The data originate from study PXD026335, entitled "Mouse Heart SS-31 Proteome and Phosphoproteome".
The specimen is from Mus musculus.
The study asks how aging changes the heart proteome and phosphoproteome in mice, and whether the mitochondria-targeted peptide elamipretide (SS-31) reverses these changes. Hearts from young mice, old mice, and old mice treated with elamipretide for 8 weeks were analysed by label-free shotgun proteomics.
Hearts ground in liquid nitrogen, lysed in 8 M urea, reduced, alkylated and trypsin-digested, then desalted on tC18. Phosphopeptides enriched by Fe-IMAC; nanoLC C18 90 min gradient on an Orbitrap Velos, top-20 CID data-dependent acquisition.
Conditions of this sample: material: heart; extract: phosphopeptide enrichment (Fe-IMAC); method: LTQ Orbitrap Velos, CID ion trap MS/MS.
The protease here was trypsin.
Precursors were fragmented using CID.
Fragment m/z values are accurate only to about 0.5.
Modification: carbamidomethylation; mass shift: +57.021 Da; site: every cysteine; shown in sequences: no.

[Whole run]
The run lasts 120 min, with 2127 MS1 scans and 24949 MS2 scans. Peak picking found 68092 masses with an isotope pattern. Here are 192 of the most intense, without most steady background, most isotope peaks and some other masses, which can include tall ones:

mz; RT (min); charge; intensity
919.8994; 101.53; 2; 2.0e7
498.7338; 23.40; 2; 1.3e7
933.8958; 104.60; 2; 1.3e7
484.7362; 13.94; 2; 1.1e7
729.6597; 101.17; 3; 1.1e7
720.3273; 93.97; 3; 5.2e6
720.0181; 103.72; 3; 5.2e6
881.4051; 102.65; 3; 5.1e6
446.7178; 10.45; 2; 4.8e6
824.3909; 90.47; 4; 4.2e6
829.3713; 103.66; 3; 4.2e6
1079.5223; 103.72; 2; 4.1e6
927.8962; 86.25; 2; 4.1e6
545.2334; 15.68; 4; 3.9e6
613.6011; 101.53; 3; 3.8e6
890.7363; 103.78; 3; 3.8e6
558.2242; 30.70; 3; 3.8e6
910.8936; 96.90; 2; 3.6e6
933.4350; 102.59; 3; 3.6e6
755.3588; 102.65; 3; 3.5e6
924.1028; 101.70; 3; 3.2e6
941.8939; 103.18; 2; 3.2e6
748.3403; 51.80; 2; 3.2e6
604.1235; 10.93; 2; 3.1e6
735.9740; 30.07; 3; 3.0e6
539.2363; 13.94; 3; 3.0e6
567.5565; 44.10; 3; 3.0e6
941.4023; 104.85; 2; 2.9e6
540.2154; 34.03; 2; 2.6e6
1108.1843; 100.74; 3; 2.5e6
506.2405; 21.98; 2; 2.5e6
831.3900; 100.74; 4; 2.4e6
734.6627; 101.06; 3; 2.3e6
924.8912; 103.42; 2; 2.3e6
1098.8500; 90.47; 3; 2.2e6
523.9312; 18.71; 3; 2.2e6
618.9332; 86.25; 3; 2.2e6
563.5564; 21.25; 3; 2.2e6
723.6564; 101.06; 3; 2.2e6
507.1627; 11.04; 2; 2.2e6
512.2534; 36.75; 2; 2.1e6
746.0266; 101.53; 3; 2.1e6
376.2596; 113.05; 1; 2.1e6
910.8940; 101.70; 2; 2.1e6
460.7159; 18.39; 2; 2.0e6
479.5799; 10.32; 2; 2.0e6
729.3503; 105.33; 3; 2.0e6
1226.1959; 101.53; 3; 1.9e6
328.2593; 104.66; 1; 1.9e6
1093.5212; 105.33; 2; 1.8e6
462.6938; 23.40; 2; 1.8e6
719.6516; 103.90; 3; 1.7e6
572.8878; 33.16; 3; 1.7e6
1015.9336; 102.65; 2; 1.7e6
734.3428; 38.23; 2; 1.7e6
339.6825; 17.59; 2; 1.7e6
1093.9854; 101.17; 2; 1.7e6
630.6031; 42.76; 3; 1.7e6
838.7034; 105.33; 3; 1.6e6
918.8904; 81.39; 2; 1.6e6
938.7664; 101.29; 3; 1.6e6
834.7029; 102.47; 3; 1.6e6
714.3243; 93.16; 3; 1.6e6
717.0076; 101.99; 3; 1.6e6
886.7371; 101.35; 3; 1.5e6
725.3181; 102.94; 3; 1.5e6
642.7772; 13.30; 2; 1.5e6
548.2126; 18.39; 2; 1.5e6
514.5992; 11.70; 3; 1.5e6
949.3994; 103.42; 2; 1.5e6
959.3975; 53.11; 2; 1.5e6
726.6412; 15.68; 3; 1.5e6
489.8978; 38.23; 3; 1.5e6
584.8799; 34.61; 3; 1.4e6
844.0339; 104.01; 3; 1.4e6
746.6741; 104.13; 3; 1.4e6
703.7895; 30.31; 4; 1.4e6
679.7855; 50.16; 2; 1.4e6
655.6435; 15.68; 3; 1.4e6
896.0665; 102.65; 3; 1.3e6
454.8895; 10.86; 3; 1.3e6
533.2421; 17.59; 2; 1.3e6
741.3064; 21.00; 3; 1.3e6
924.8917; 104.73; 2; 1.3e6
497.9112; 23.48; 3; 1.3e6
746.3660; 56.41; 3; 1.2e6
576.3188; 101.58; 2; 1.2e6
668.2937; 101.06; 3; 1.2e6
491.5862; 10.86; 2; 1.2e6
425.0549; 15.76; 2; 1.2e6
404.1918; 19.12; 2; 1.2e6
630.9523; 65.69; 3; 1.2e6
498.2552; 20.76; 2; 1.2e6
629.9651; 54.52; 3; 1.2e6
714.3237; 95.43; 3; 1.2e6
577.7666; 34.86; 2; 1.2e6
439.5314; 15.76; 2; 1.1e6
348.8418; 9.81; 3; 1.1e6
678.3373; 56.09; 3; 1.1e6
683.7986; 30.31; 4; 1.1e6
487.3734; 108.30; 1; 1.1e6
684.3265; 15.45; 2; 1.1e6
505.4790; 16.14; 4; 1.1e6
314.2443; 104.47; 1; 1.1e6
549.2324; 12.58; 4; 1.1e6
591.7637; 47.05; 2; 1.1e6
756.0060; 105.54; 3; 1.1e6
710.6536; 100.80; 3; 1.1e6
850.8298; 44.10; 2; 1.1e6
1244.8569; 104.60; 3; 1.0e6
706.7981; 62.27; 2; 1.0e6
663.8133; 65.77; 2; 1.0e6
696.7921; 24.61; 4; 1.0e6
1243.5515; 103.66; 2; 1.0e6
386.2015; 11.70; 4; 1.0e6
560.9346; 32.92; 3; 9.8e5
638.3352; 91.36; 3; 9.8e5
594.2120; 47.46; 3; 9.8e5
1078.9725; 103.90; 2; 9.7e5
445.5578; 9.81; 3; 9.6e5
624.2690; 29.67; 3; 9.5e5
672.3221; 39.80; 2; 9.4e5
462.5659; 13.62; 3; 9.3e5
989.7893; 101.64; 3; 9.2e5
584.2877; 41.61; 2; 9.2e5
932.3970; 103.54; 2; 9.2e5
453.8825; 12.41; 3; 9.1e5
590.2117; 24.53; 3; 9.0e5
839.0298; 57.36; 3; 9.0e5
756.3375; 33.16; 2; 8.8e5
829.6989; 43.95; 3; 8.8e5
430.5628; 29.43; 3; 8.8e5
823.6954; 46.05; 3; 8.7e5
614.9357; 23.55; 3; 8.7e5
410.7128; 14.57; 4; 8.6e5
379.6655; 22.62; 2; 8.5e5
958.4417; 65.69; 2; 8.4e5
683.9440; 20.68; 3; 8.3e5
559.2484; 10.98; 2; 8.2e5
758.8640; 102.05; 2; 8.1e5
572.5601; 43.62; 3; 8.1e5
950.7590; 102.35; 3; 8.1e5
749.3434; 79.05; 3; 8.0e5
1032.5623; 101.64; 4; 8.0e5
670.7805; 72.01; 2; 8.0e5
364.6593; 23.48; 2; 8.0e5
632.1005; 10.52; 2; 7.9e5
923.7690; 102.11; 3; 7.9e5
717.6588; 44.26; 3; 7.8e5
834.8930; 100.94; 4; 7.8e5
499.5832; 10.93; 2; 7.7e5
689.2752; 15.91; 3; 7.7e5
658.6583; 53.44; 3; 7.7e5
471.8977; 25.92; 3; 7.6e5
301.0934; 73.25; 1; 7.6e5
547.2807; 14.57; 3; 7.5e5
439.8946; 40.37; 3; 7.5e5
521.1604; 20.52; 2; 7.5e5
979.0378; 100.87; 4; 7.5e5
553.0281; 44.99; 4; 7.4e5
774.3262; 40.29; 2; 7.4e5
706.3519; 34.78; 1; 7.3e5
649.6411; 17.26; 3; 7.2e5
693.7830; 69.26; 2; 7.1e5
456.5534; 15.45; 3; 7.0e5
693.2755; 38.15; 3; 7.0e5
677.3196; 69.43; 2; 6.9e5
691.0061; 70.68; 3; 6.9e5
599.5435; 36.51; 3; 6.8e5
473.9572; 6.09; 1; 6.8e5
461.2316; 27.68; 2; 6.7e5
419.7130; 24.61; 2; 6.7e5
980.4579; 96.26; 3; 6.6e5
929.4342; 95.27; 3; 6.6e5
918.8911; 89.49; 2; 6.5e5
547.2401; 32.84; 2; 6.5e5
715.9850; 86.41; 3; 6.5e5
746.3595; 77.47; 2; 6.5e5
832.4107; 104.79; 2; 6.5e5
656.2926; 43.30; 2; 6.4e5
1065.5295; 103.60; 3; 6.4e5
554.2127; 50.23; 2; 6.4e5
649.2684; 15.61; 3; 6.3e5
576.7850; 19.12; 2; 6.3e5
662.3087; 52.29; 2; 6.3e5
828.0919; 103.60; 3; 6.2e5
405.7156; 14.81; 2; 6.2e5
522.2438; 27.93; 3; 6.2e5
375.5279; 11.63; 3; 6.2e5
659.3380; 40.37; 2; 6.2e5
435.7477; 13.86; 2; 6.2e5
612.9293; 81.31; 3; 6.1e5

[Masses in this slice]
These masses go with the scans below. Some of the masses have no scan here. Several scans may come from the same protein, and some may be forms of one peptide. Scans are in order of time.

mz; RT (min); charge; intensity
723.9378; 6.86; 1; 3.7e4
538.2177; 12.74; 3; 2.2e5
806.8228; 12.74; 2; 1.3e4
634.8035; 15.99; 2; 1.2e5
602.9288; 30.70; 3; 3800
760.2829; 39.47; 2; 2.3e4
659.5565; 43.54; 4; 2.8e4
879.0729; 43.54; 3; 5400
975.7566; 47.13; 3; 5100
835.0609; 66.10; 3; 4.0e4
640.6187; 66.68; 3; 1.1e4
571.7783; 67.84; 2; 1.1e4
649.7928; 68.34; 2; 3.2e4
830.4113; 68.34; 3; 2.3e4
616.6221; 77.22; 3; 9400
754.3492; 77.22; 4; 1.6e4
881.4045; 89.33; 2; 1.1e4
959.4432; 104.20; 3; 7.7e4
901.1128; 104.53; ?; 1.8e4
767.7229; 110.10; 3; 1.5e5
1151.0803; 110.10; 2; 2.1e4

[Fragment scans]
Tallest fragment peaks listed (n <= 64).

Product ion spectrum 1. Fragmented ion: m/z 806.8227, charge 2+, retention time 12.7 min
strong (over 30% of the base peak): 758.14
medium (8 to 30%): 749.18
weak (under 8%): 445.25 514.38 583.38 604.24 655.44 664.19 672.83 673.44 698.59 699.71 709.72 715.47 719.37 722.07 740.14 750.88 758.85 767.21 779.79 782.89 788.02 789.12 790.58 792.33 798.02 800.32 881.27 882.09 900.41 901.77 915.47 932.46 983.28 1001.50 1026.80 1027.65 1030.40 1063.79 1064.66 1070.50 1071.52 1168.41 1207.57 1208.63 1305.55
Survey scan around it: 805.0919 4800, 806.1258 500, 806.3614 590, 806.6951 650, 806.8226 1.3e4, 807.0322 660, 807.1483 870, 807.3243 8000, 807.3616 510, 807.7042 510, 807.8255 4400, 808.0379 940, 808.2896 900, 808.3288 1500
Candidate: IGHHS(ph)TSDDSSAYR
Estimated confidence: 90%
Peaks accounted for:
precursor-H3PO4²⁺: 758.14
precursor-H2O²⁺: 798.02
y12²⁺: 722.07
y5: 583.38
y12-H3PO4²⁺: 672.83
y11-H3PO4: 1207.57
y10-H3PO4: 1070.50
y9: 1001.50
b4: 445.25
b9: 1030.40
y11-H3PO4+i: 1208.63
y10-H3PO4+i: 1071.52
b9-H3PO4: 932.46
b5-H3PO4: 514.38

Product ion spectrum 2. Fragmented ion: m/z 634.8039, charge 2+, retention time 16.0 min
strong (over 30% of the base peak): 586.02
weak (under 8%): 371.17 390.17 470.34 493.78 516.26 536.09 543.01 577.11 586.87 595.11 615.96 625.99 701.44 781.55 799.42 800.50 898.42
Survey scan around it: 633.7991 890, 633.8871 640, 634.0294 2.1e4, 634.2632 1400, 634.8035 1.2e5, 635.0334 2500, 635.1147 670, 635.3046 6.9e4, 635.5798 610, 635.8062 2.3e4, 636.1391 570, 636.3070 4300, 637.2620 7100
Candidate: LAADVGKGS(ph)SQR
Estimated confidence: 85%
Peaks accounted for:
precursor-H3PO4²⁺: 586.02
y7: 799.42
y10²⁺: 543.01
precursor-H2O²⁺: 625.99
y7-H3PO4: 701.44
y3: 390.17
y5-H3PO4: 516.26

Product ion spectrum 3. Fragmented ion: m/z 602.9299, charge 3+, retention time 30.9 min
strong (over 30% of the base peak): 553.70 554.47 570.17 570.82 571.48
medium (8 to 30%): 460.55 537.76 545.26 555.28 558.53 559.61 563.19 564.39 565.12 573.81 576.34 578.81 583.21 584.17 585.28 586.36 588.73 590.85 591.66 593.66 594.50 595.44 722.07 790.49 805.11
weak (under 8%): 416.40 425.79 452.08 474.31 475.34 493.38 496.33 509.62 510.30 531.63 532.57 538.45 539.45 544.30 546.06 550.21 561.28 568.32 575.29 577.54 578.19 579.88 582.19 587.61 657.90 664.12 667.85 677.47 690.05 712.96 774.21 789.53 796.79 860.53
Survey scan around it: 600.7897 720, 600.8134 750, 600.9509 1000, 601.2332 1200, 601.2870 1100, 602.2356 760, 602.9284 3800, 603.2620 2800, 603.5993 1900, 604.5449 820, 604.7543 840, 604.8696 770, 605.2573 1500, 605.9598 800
Candidate: unidentified

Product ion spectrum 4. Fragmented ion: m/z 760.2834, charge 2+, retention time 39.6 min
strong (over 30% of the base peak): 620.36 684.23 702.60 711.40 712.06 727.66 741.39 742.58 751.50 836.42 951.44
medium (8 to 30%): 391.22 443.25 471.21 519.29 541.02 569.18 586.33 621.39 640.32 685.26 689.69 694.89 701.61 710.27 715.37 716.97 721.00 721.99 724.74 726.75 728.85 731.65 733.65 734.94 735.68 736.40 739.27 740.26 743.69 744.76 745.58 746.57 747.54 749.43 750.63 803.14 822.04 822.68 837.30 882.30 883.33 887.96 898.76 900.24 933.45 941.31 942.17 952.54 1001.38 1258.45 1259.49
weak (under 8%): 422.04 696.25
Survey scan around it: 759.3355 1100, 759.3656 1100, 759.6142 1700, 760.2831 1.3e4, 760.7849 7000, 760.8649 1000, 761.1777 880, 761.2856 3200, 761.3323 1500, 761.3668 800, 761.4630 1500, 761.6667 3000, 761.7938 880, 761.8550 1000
Candidate: (pyro)-QET(ph)FDSETQESR
Estimated confidence: 99%
Peaks accounted for:
precursor-H3PO4²⁺: 711.40
y5: 620.36
precursor-H2O²⁺: 751.50
b5: 684.23
y8: 951.44
y7: 836.42
b7: 900.24
b7-H2O: 882.30
y7+i: 837.30
y4: 519.29
b4-H3PO4: 471.21
y6: 749.43
b4: 569.18
b5+i: 685.26
b10: 1258.45
y3: 391.22
b8: 1001.38
y8+i: 952.54
y8-H2O: 933.45
y10²⁺: 640.32
b5-H3PO4: 586.33
b7-H2O+i: 883.33
b10+i: 1259.49
y5+i: 621.39
b3: 422.04

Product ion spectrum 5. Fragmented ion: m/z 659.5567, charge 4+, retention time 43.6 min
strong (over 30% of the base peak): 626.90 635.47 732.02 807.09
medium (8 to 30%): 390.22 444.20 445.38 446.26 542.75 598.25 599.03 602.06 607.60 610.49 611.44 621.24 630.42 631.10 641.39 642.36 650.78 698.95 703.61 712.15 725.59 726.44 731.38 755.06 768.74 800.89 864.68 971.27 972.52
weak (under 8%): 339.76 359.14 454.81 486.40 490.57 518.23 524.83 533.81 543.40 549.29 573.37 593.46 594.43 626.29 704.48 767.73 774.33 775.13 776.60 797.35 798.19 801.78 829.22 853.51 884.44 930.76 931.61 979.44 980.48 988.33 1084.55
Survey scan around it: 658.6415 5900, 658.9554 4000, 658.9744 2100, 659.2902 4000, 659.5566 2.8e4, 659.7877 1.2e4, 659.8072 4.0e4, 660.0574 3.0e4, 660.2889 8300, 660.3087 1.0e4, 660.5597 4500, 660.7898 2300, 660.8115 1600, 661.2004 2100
Candidate: ASREPHTEASFPLQESES(ph)PKEAK
Estimated confidence: 90%
Alternatives: ASREPHTEASFPLQES(ph)ESPKEAK (5%)
Peaks accounted for (best match):
precursor-H3PO4⁴⁺: 635.47
b21³⁺: 807.09
b4: 444.20
y19³⁺ or b20-H3PO4³⁺: 731.38
y12²⁺ or b13²⁺: 712.15
y15²⁺: 864.68
y6-H3PO4: 641.39
b4+i: 445.38
b11²⁺: 607.60
y9²⁺: 542.75
b7²⁺: 390.22
b16²⁺: 884.44
y9: 1084.55
b6²⁺: 339.76
b8²⁺: 454.81

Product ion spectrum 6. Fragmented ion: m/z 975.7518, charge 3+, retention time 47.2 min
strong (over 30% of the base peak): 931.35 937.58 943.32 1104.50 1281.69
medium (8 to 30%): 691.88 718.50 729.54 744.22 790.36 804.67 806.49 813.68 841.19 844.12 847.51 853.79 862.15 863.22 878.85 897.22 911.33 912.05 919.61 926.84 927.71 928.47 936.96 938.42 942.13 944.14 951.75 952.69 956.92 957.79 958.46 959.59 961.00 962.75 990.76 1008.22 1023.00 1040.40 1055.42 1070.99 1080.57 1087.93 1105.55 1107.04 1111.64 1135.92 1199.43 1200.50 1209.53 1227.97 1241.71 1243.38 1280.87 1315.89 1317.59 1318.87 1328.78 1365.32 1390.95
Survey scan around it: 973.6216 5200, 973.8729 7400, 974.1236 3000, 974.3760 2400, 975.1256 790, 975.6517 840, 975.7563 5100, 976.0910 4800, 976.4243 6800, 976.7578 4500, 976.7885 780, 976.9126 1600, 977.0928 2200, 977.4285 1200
Candidate: VPVSGDVKEET(ph)EEENVEQEENQEAK
Estimated confidence: 45%
Alternatives: VPVS(ph)GDVKEETEEENVEQEENQEAK (45%)
Peaks accounted for (best match):
y9 or b19²⁺: 1104.50
b9 or b16²⁺: 911.33
b14²⁺: 804.67
b10: 1040.40
b17-H3PO4²⁺: 926.84
y11: 1317.59
b19-H3PO4²⁺: 1055.42
y20²⁺: 1243.38

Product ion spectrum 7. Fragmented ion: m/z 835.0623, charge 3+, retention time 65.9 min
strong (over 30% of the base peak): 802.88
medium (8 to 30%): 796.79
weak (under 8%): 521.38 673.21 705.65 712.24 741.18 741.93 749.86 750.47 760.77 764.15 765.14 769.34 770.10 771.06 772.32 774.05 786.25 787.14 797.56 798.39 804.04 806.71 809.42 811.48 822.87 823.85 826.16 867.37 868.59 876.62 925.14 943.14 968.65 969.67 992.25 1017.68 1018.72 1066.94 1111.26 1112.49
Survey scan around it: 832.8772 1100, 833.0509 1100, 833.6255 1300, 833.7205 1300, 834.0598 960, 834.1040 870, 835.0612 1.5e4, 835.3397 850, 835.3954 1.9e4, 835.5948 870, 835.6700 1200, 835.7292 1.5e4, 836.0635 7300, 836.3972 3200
Candidate: LAADVGKGSS(ph)QREFNGLGDCLTK
Estimated confidence: 70%
Alternatives: LAADVGKGS(ph)SQREFNGLGDCLTK (25%)
Peaks accounted for (best match):
precursor-H3PO4³⁺: 802.88
y18²⁺: 1017.68
y21³⁺: 774.05
y18-H3PO4²⁺: 968.65
y7: 806.71

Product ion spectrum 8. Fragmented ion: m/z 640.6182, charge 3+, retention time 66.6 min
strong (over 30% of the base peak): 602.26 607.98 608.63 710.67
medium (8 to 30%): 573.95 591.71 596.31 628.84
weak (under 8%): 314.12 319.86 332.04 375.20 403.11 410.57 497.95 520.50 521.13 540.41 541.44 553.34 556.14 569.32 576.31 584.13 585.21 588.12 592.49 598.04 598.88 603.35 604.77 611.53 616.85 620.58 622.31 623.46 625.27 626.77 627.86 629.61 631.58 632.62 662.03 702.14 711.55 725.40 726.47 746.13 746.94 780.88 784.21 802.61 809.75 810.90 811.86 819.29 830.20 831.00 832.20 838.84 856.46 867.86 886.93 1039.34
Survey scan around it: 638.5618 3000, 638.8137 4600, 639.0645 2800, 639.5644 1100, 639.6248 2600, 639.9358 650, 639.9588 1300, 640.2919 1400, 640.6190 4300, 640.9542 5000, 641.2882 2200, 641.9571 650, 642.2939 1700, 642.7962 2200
Candidate: NWT(ph)EDIEGGISS(ph)PVKK
Estimated confidence: 75%
Alternatives: NWTEDIEGGIS(ph)S(ph)PVKK (5%); NWT(ph)EDIEGGIS(ph)SPVKK (5%)
Peaks accounted for (best match):
precursor-H3PO4³⁺: 607.98
y5-H3PO4: 540.41

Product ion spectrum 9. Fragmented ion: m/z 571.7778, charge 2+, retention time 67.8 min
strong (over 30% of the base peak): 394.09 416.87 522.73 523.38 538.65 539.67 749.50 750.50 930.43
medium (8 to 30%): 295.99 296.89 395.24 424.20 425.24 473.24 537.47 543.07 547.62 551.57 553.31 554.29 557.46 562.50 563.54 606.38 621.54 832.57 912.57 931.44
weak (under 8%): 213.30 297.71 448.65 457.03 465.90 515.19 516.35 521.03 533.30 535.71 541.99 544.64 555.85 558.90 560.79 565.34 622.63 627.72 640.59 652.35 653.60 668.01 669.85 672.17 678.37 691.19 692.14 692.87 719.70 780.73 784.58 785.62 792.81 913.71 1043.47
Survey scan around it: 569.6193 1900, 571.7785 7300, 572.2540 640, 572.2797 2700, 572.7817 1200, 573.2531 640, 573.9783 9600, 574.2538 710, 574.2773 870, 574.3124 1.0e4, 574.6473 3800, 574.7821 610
Candidate: VLT(ph)PDLYNK
Estimated confidence: 99%
Peaks accounted for:
y6: 749.50
precursor-H3PO4²⁺: 522.73
y7: 930.43
b3: 394.09
y7-H3PO4²⁺: 416.87
y6+i: 750.50
y7+i: 931.44
y4: 537.47
y7-H3PO4: 832.57
b3-H3PO4: 295.99
y3: 424.20
b4-H2O or y8-H3PO4²⁺: 473.24
b6-H3PO4: 621.54
b3+i: 395.24
b5: 606.38
b7-H3PO4: 784.58
y5: 652.35
y7²⁺: 465.90
b6-H3PO4+i: 622.63
y8: 1043.47
b7-H3PO4+i: 785.62
b2: 213.30

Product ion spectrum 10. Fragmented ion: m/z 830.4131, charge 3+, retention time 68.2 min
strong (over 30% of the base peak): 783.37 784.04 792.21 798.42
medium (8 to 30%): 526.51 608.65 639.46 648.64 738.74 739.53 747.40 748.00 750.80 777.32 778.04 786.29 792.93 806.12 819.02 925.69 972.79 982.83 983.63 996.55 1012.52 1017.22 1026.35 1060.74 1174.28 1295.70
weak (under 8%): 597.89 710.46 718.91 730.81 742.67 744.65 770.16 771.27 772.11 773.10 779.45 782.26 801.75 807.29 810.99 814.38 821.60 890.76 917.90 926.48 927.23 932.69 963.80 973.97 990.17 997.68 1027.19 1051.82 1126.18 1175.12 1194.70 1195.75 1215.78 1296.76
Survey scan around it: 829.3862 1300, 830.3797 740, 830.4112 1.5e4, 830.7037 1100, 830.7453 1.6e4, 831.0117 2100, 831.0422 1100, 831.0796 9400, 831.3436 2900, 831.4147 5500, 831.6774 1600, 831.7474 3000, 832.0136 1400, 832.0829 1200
Candidate: AAPPRPGTFTPTPSVSSQALSS(ph)PR
Estimated confidence: 75%
Alternatives: AAPPRPGTFTPTPSVSSQALS(ph)SPR (15%)
Peaks accounted for (best match):
b16²⁺ or y22³⁺: 783.37
y12²⁺: 648.64
b20²⁺: 982.83
b21²⁺: 1026.35
b15²⁺: 739.53
b22-H3PO4²⁺: 1060.74
b10: 996.55
y22²⁺: 1174.28
b21-H2O²⁺: 1017.22
y5: 639.46
y12: 1295.70
y8: 925.69
y9: 1012.52
y14²⁺: 747.40
y4: 526.51
y21³⁺ or y22-H3PO4³⁺: 750.80
b12: 1194.70
b12+i: 1195.75
y6: 710.46
b18²⁺: 890.76
b12²⁺: 597.89
b10+i: 997.68
y12+i: 1296.76

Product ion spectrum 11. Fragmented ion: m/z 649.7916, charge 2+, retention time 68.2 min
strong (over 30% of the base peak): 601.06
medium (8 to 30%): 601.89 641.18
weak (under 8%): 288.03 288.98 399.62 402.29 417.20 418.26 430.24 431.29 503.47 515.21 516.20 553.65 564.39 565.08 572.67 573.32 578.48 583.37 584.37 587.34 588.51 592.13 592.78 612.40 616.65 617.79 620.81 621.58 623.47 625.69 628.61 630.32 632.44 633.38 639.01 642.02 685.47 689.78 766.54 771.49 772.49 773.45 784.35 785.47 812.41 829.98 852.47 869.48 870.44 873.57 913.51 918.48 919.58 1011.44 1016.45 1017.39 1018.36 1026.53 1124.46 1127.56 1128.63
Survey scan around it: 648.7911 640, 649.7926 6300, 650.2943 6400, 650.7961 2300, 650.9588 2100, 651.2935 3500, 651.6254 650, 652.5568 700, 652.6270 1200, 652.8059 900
Candidate: GPQFGS(ph)EVELR
Estimated confidence: 98%
Peaks accounted for:
precursor-H3PO4²⁺: 601.06
y8: 1016.45
y7-H3PO4: 771.49
y3: 417.20
y4: 516.20
b8-H3PO4: 784.35
y7: 869.48
y7-H3PO4+i: 772.49
b4: 430.24
y8-H3PO4: 918.48
b9-H3PO4: 913.51
y8+i: 1017.39
a4: 402.29
y2: 288.03
y6: 812.41
b8-H3PO4+i: 785.47
b9: 1011.44
y7+i: 870.44
y3+i: 418.26
b10-H3PO4: 1026.53
b4+i: 431.29

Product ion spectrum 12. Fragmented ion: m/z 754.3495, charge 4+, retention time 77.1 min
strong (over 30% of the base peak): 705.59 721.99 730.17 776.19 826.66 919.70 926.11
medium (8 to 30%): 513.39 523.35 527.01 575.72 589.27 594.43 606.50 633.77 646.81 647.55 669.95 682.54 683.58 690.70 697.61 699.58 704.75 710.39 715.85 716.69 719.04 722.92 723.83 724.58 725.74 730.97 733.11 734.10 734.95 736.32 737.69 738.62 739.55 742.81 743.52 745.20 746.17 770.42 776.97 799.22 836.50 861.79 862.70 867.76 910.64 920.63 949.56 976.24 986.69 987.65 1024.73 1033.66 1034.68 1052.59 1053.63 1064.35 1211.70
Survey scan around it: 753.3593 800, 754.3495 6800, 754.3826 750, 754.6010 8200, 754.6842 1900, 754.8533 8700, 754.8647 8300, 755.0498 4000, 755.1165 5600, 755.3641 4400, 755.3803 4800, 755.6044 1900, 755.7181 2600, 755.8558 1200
Candidate: KST(ph)PPSSAIDIDATGLDAEENDIPANHR
Estimated confidence: 30%
Alternatives: KS(ph)TPPSSAIDIDATGLDAEENDIPANHR (20%); KSTPPS(ph)SAIDIDATGLDAEENDIPANHR (20%); KSTPPSS(ph)AIDIDATGLDAEENDIPANHR (15%)
Peaks accounted for (best match):
y14²⁺: 776.19
y17²⁺: 919.70
y15²⁺ or b17-H3PO4²⁺: 826.66
precursor-H3PO4⁴⁺: 730.17
b14²⁺: 733.11
y19²⁺: 1033.66
b13²⁺: 682.54
y5: 594.43
b10: 1064.35
b12²⁺: 646.81
b9: 949.56
b8: 836.50
y18²⁺: 976.24

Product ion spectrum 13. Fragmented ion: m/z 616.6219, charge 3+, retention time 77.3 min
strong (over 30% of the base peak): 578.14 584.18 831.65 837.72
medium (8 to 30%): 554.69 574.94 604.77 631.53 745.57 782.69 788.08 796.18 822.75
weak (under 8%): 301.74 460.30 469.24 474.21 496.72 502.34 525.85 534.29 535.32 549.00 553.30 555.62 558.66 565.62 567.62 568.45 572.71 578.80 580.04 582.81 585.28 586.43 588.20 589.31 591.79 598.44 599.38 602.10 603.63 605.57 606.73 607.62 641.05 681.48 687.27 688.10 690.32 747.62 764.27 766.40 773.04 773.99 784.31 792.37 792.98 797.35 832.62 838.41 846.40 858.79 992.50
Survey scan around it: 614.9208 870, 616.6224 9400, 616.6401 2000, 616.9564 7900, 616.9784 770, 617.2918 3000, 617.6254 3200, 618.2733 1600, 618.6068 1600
Candidate: GEATDLLRGSS(ph)PDVHTL
Estimated confidence: 75%
Alternatives: GEATDLLRGS(ph)SPDVHTL (25%)
Peaks accounted for (best match):
y15²⁺: 831.65
y14²⁺: 796.18
y13²⁺: 745.57
y11²⁺: 631.53
y15-H3PO4²⁺: 782.69
y15-H2O²⁺ or y15-NH3²⁺: 822.75
y10²⁺: 574.94
y15³⁺: 554.69
y10-H3PO4²⁺: 525.85
b11-H3PO4²⁺: 535.32
y9: 992.50
b13²⁺: 690.32
y4: 469.24
y9²⁺: 496.72

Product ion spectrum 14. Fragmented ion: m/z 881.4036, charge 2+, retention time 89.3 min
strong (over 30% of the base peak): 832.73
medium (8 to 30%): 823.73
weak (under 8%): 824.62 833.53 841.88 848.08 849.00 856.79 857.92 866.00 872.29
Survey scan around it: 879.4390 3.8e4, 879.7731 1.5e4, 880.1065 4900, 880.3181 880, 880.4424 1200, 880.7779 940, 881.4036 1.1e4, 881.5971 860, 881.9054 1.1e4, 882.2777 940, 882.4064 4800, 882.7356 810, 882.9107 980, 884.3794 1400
Candidate: no reliable match

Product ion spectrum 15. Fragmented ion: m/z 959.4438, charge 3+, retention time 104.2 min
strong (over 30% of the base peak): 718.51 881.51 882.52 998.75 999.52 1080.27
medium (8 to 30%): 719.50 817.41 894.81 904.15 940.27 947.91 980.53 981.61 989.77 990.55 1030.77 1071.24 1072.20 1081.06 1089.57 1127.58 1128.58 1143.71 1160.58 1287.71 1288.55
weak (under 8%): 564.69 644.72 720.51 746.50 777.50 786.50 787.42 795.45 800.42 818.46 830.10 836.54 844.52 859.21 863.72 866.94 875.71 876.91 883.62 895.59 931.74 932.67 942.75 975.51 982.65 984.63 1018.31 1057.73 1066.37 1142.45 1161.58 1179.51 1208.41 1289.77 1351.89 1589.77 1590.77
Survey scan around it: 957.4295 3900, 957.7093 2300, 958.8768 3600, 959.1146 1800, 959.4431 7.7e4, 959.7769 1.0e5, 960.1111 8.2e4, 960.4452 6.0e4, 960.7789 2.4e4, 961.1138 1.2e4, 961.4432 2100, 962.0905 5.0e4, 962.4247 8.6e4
Candidate: Y(ph)FAGNLASGGAAGATSLCFVYPLDFAR
Estimated confidence: 98%
Peaks accounted for:
y7: 881.51
y6: 718.51
b20²⁺: 998.75
b21²⁺: 1080.27
y7+i: 882.52
y6+i: 719.50
y8: 980.53
b14: 1288.55
y10: 1287.71
b12: 1160.58
b22²⁺: 1128.58
b7: 817.41
b21-H2O²⁺: 1071.24
y20²⁺: 1030.77
b20-H2O²⁺: 989.77
b11: 1089.57
y9: 1127.58
y16²⁺: 894.81
b7-NH3: 800.42
y24²⁺: 1208.41
b12+i: 1161.58
y15²⁺: 859.21
b7+i: 818.46
b17+i: 1590.77
b17: 1589.77
b26²⁺: 1351.89
b6: 746.50
b12-H2O: 1142.45

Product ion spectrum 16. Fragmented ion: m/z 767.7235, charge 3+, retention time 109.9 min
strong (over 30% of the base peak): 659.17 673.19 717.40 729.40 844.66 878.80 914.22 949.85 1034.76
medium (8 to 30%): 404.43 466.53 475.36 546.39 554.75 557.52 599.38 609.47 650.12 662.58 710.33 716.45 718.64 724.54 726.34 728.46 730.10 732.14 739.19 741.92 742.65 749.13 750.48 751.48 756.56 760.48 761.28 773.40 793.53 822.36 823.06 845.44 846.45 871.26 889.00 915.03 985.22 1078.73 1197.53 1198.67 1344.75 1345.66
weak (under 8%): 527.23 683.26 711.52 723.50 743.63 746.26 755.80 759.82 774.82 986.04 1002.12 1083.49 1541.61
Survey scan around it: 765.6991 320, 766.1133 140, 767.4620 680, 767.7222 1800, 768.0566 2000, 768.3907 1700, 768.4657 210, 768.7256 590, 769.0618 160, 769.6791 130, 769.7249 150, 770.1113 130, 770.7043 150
Candidate: (ac)-GDQALS(ph)FLKDFLAGGIAAAVSK
Estimated confidence: 99%
Peaks accounted for:
b17²⁺: 914.22
b12²⁺: 729.40
b11²⁺: 673.19
b20²⁺: 1034.76
y10: 844.66
y7: 659.17
b16²⁺: 878.80
b18²⁺: 949.85
y8: 716.45
b19²⁺: 985.22
b15²⁺: 822.36
b10: 1197.53
y5: 475.36
b14²⁺: 793.53
y6: 546.39
b11: 1344.75
y4: 404.43
b10+i: 1198.67
y9: 773.40
b10²⁺: 599.38
b5: 527.23

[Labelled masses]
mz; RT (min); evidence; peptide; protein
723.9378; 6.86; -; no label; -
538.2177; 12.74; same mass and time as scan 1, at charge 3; IGHHS(ph)TSDDSSAYR; Bckdha
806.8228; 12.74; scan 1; IGHHS(ph)TSDDSSAYR; Bckdha
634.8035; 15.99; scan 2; LAADVGKGS(ph)SQR; Slc25a4
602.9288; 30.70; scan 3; no label; -
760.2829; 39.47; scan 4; (pyro)-QET(ph)FDSETQESR; Cacnb2
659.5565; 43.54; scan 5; ASREPHTEASFPLQESES(ph)PKEAK (site uncertain); Sync
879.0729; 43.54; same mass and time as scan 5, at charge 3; ASREPHTEASFPLQESES(ph)PKEAK (site uncertain); Sync
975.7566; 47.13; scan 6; VPVSGDVKEET(ph)EEENVEQEENQEAK (site uncertain); Nebl
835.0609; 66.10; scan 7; LAADVGKGSS(ph)QREFNGLGDCLTK (site uncertain); Slc25a4
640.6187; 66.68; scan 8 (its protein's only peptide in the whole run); NWT(ph)EDIEGGISS(ph)PVKK (site uncertain); Nfic (rests on one peptide)
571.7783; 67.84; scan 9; VLT(ph)PDLYNK; Ckm
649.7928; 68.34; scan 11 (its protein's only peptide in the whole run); GPQFGS(ph)EVELR; Ace (rests on one peptide)
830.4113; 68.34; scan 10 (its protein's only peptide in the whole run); AAPPRPGTFTPTPSVSSQALSS(ph)PR (site uncertain); Esam (rests on one peptide)
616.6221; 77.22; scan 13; GEATDLLRGSS(ph)PDVHTL (site uncertain); Cavin1
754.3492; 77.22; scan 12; KST(ph)PPSSAIDIDATGLDAEENDIPANHR (site uncertain); Cacnb2
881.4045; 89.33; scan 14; no label; -
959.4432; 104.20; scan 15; Y(ph)FAGNLASGGAAGATSLCFVYPLDFAR; Slc25a4 (or a close relative)
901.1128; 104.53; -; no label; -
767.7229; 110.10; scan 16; (ac)-GDQALS(ph)FLKDFLAGGIAAAVSK; Slc25a4
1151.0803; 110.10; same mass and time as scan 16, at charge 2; (ac)-GDQALS(ph)FLKDFLAGGIAAAVSK; Slc25a4

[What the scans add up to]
- Scans 2, 7, 15 and 16: 4 peptides of ADP/ATP translocase 1 (Slc25a4, P48962). These scans cover residues 2-23, 112-138 and 141-163 of its 298 residues. 1 of the peptides could also come from a close relative.
- Scans 4 and 12: 2 peptides of Voltage-dependent L-type calcium channel subunit beta-2 (Cacnb2, Q8CC27). These scans cover residues 213-240 and 547-558 of its 655 residues.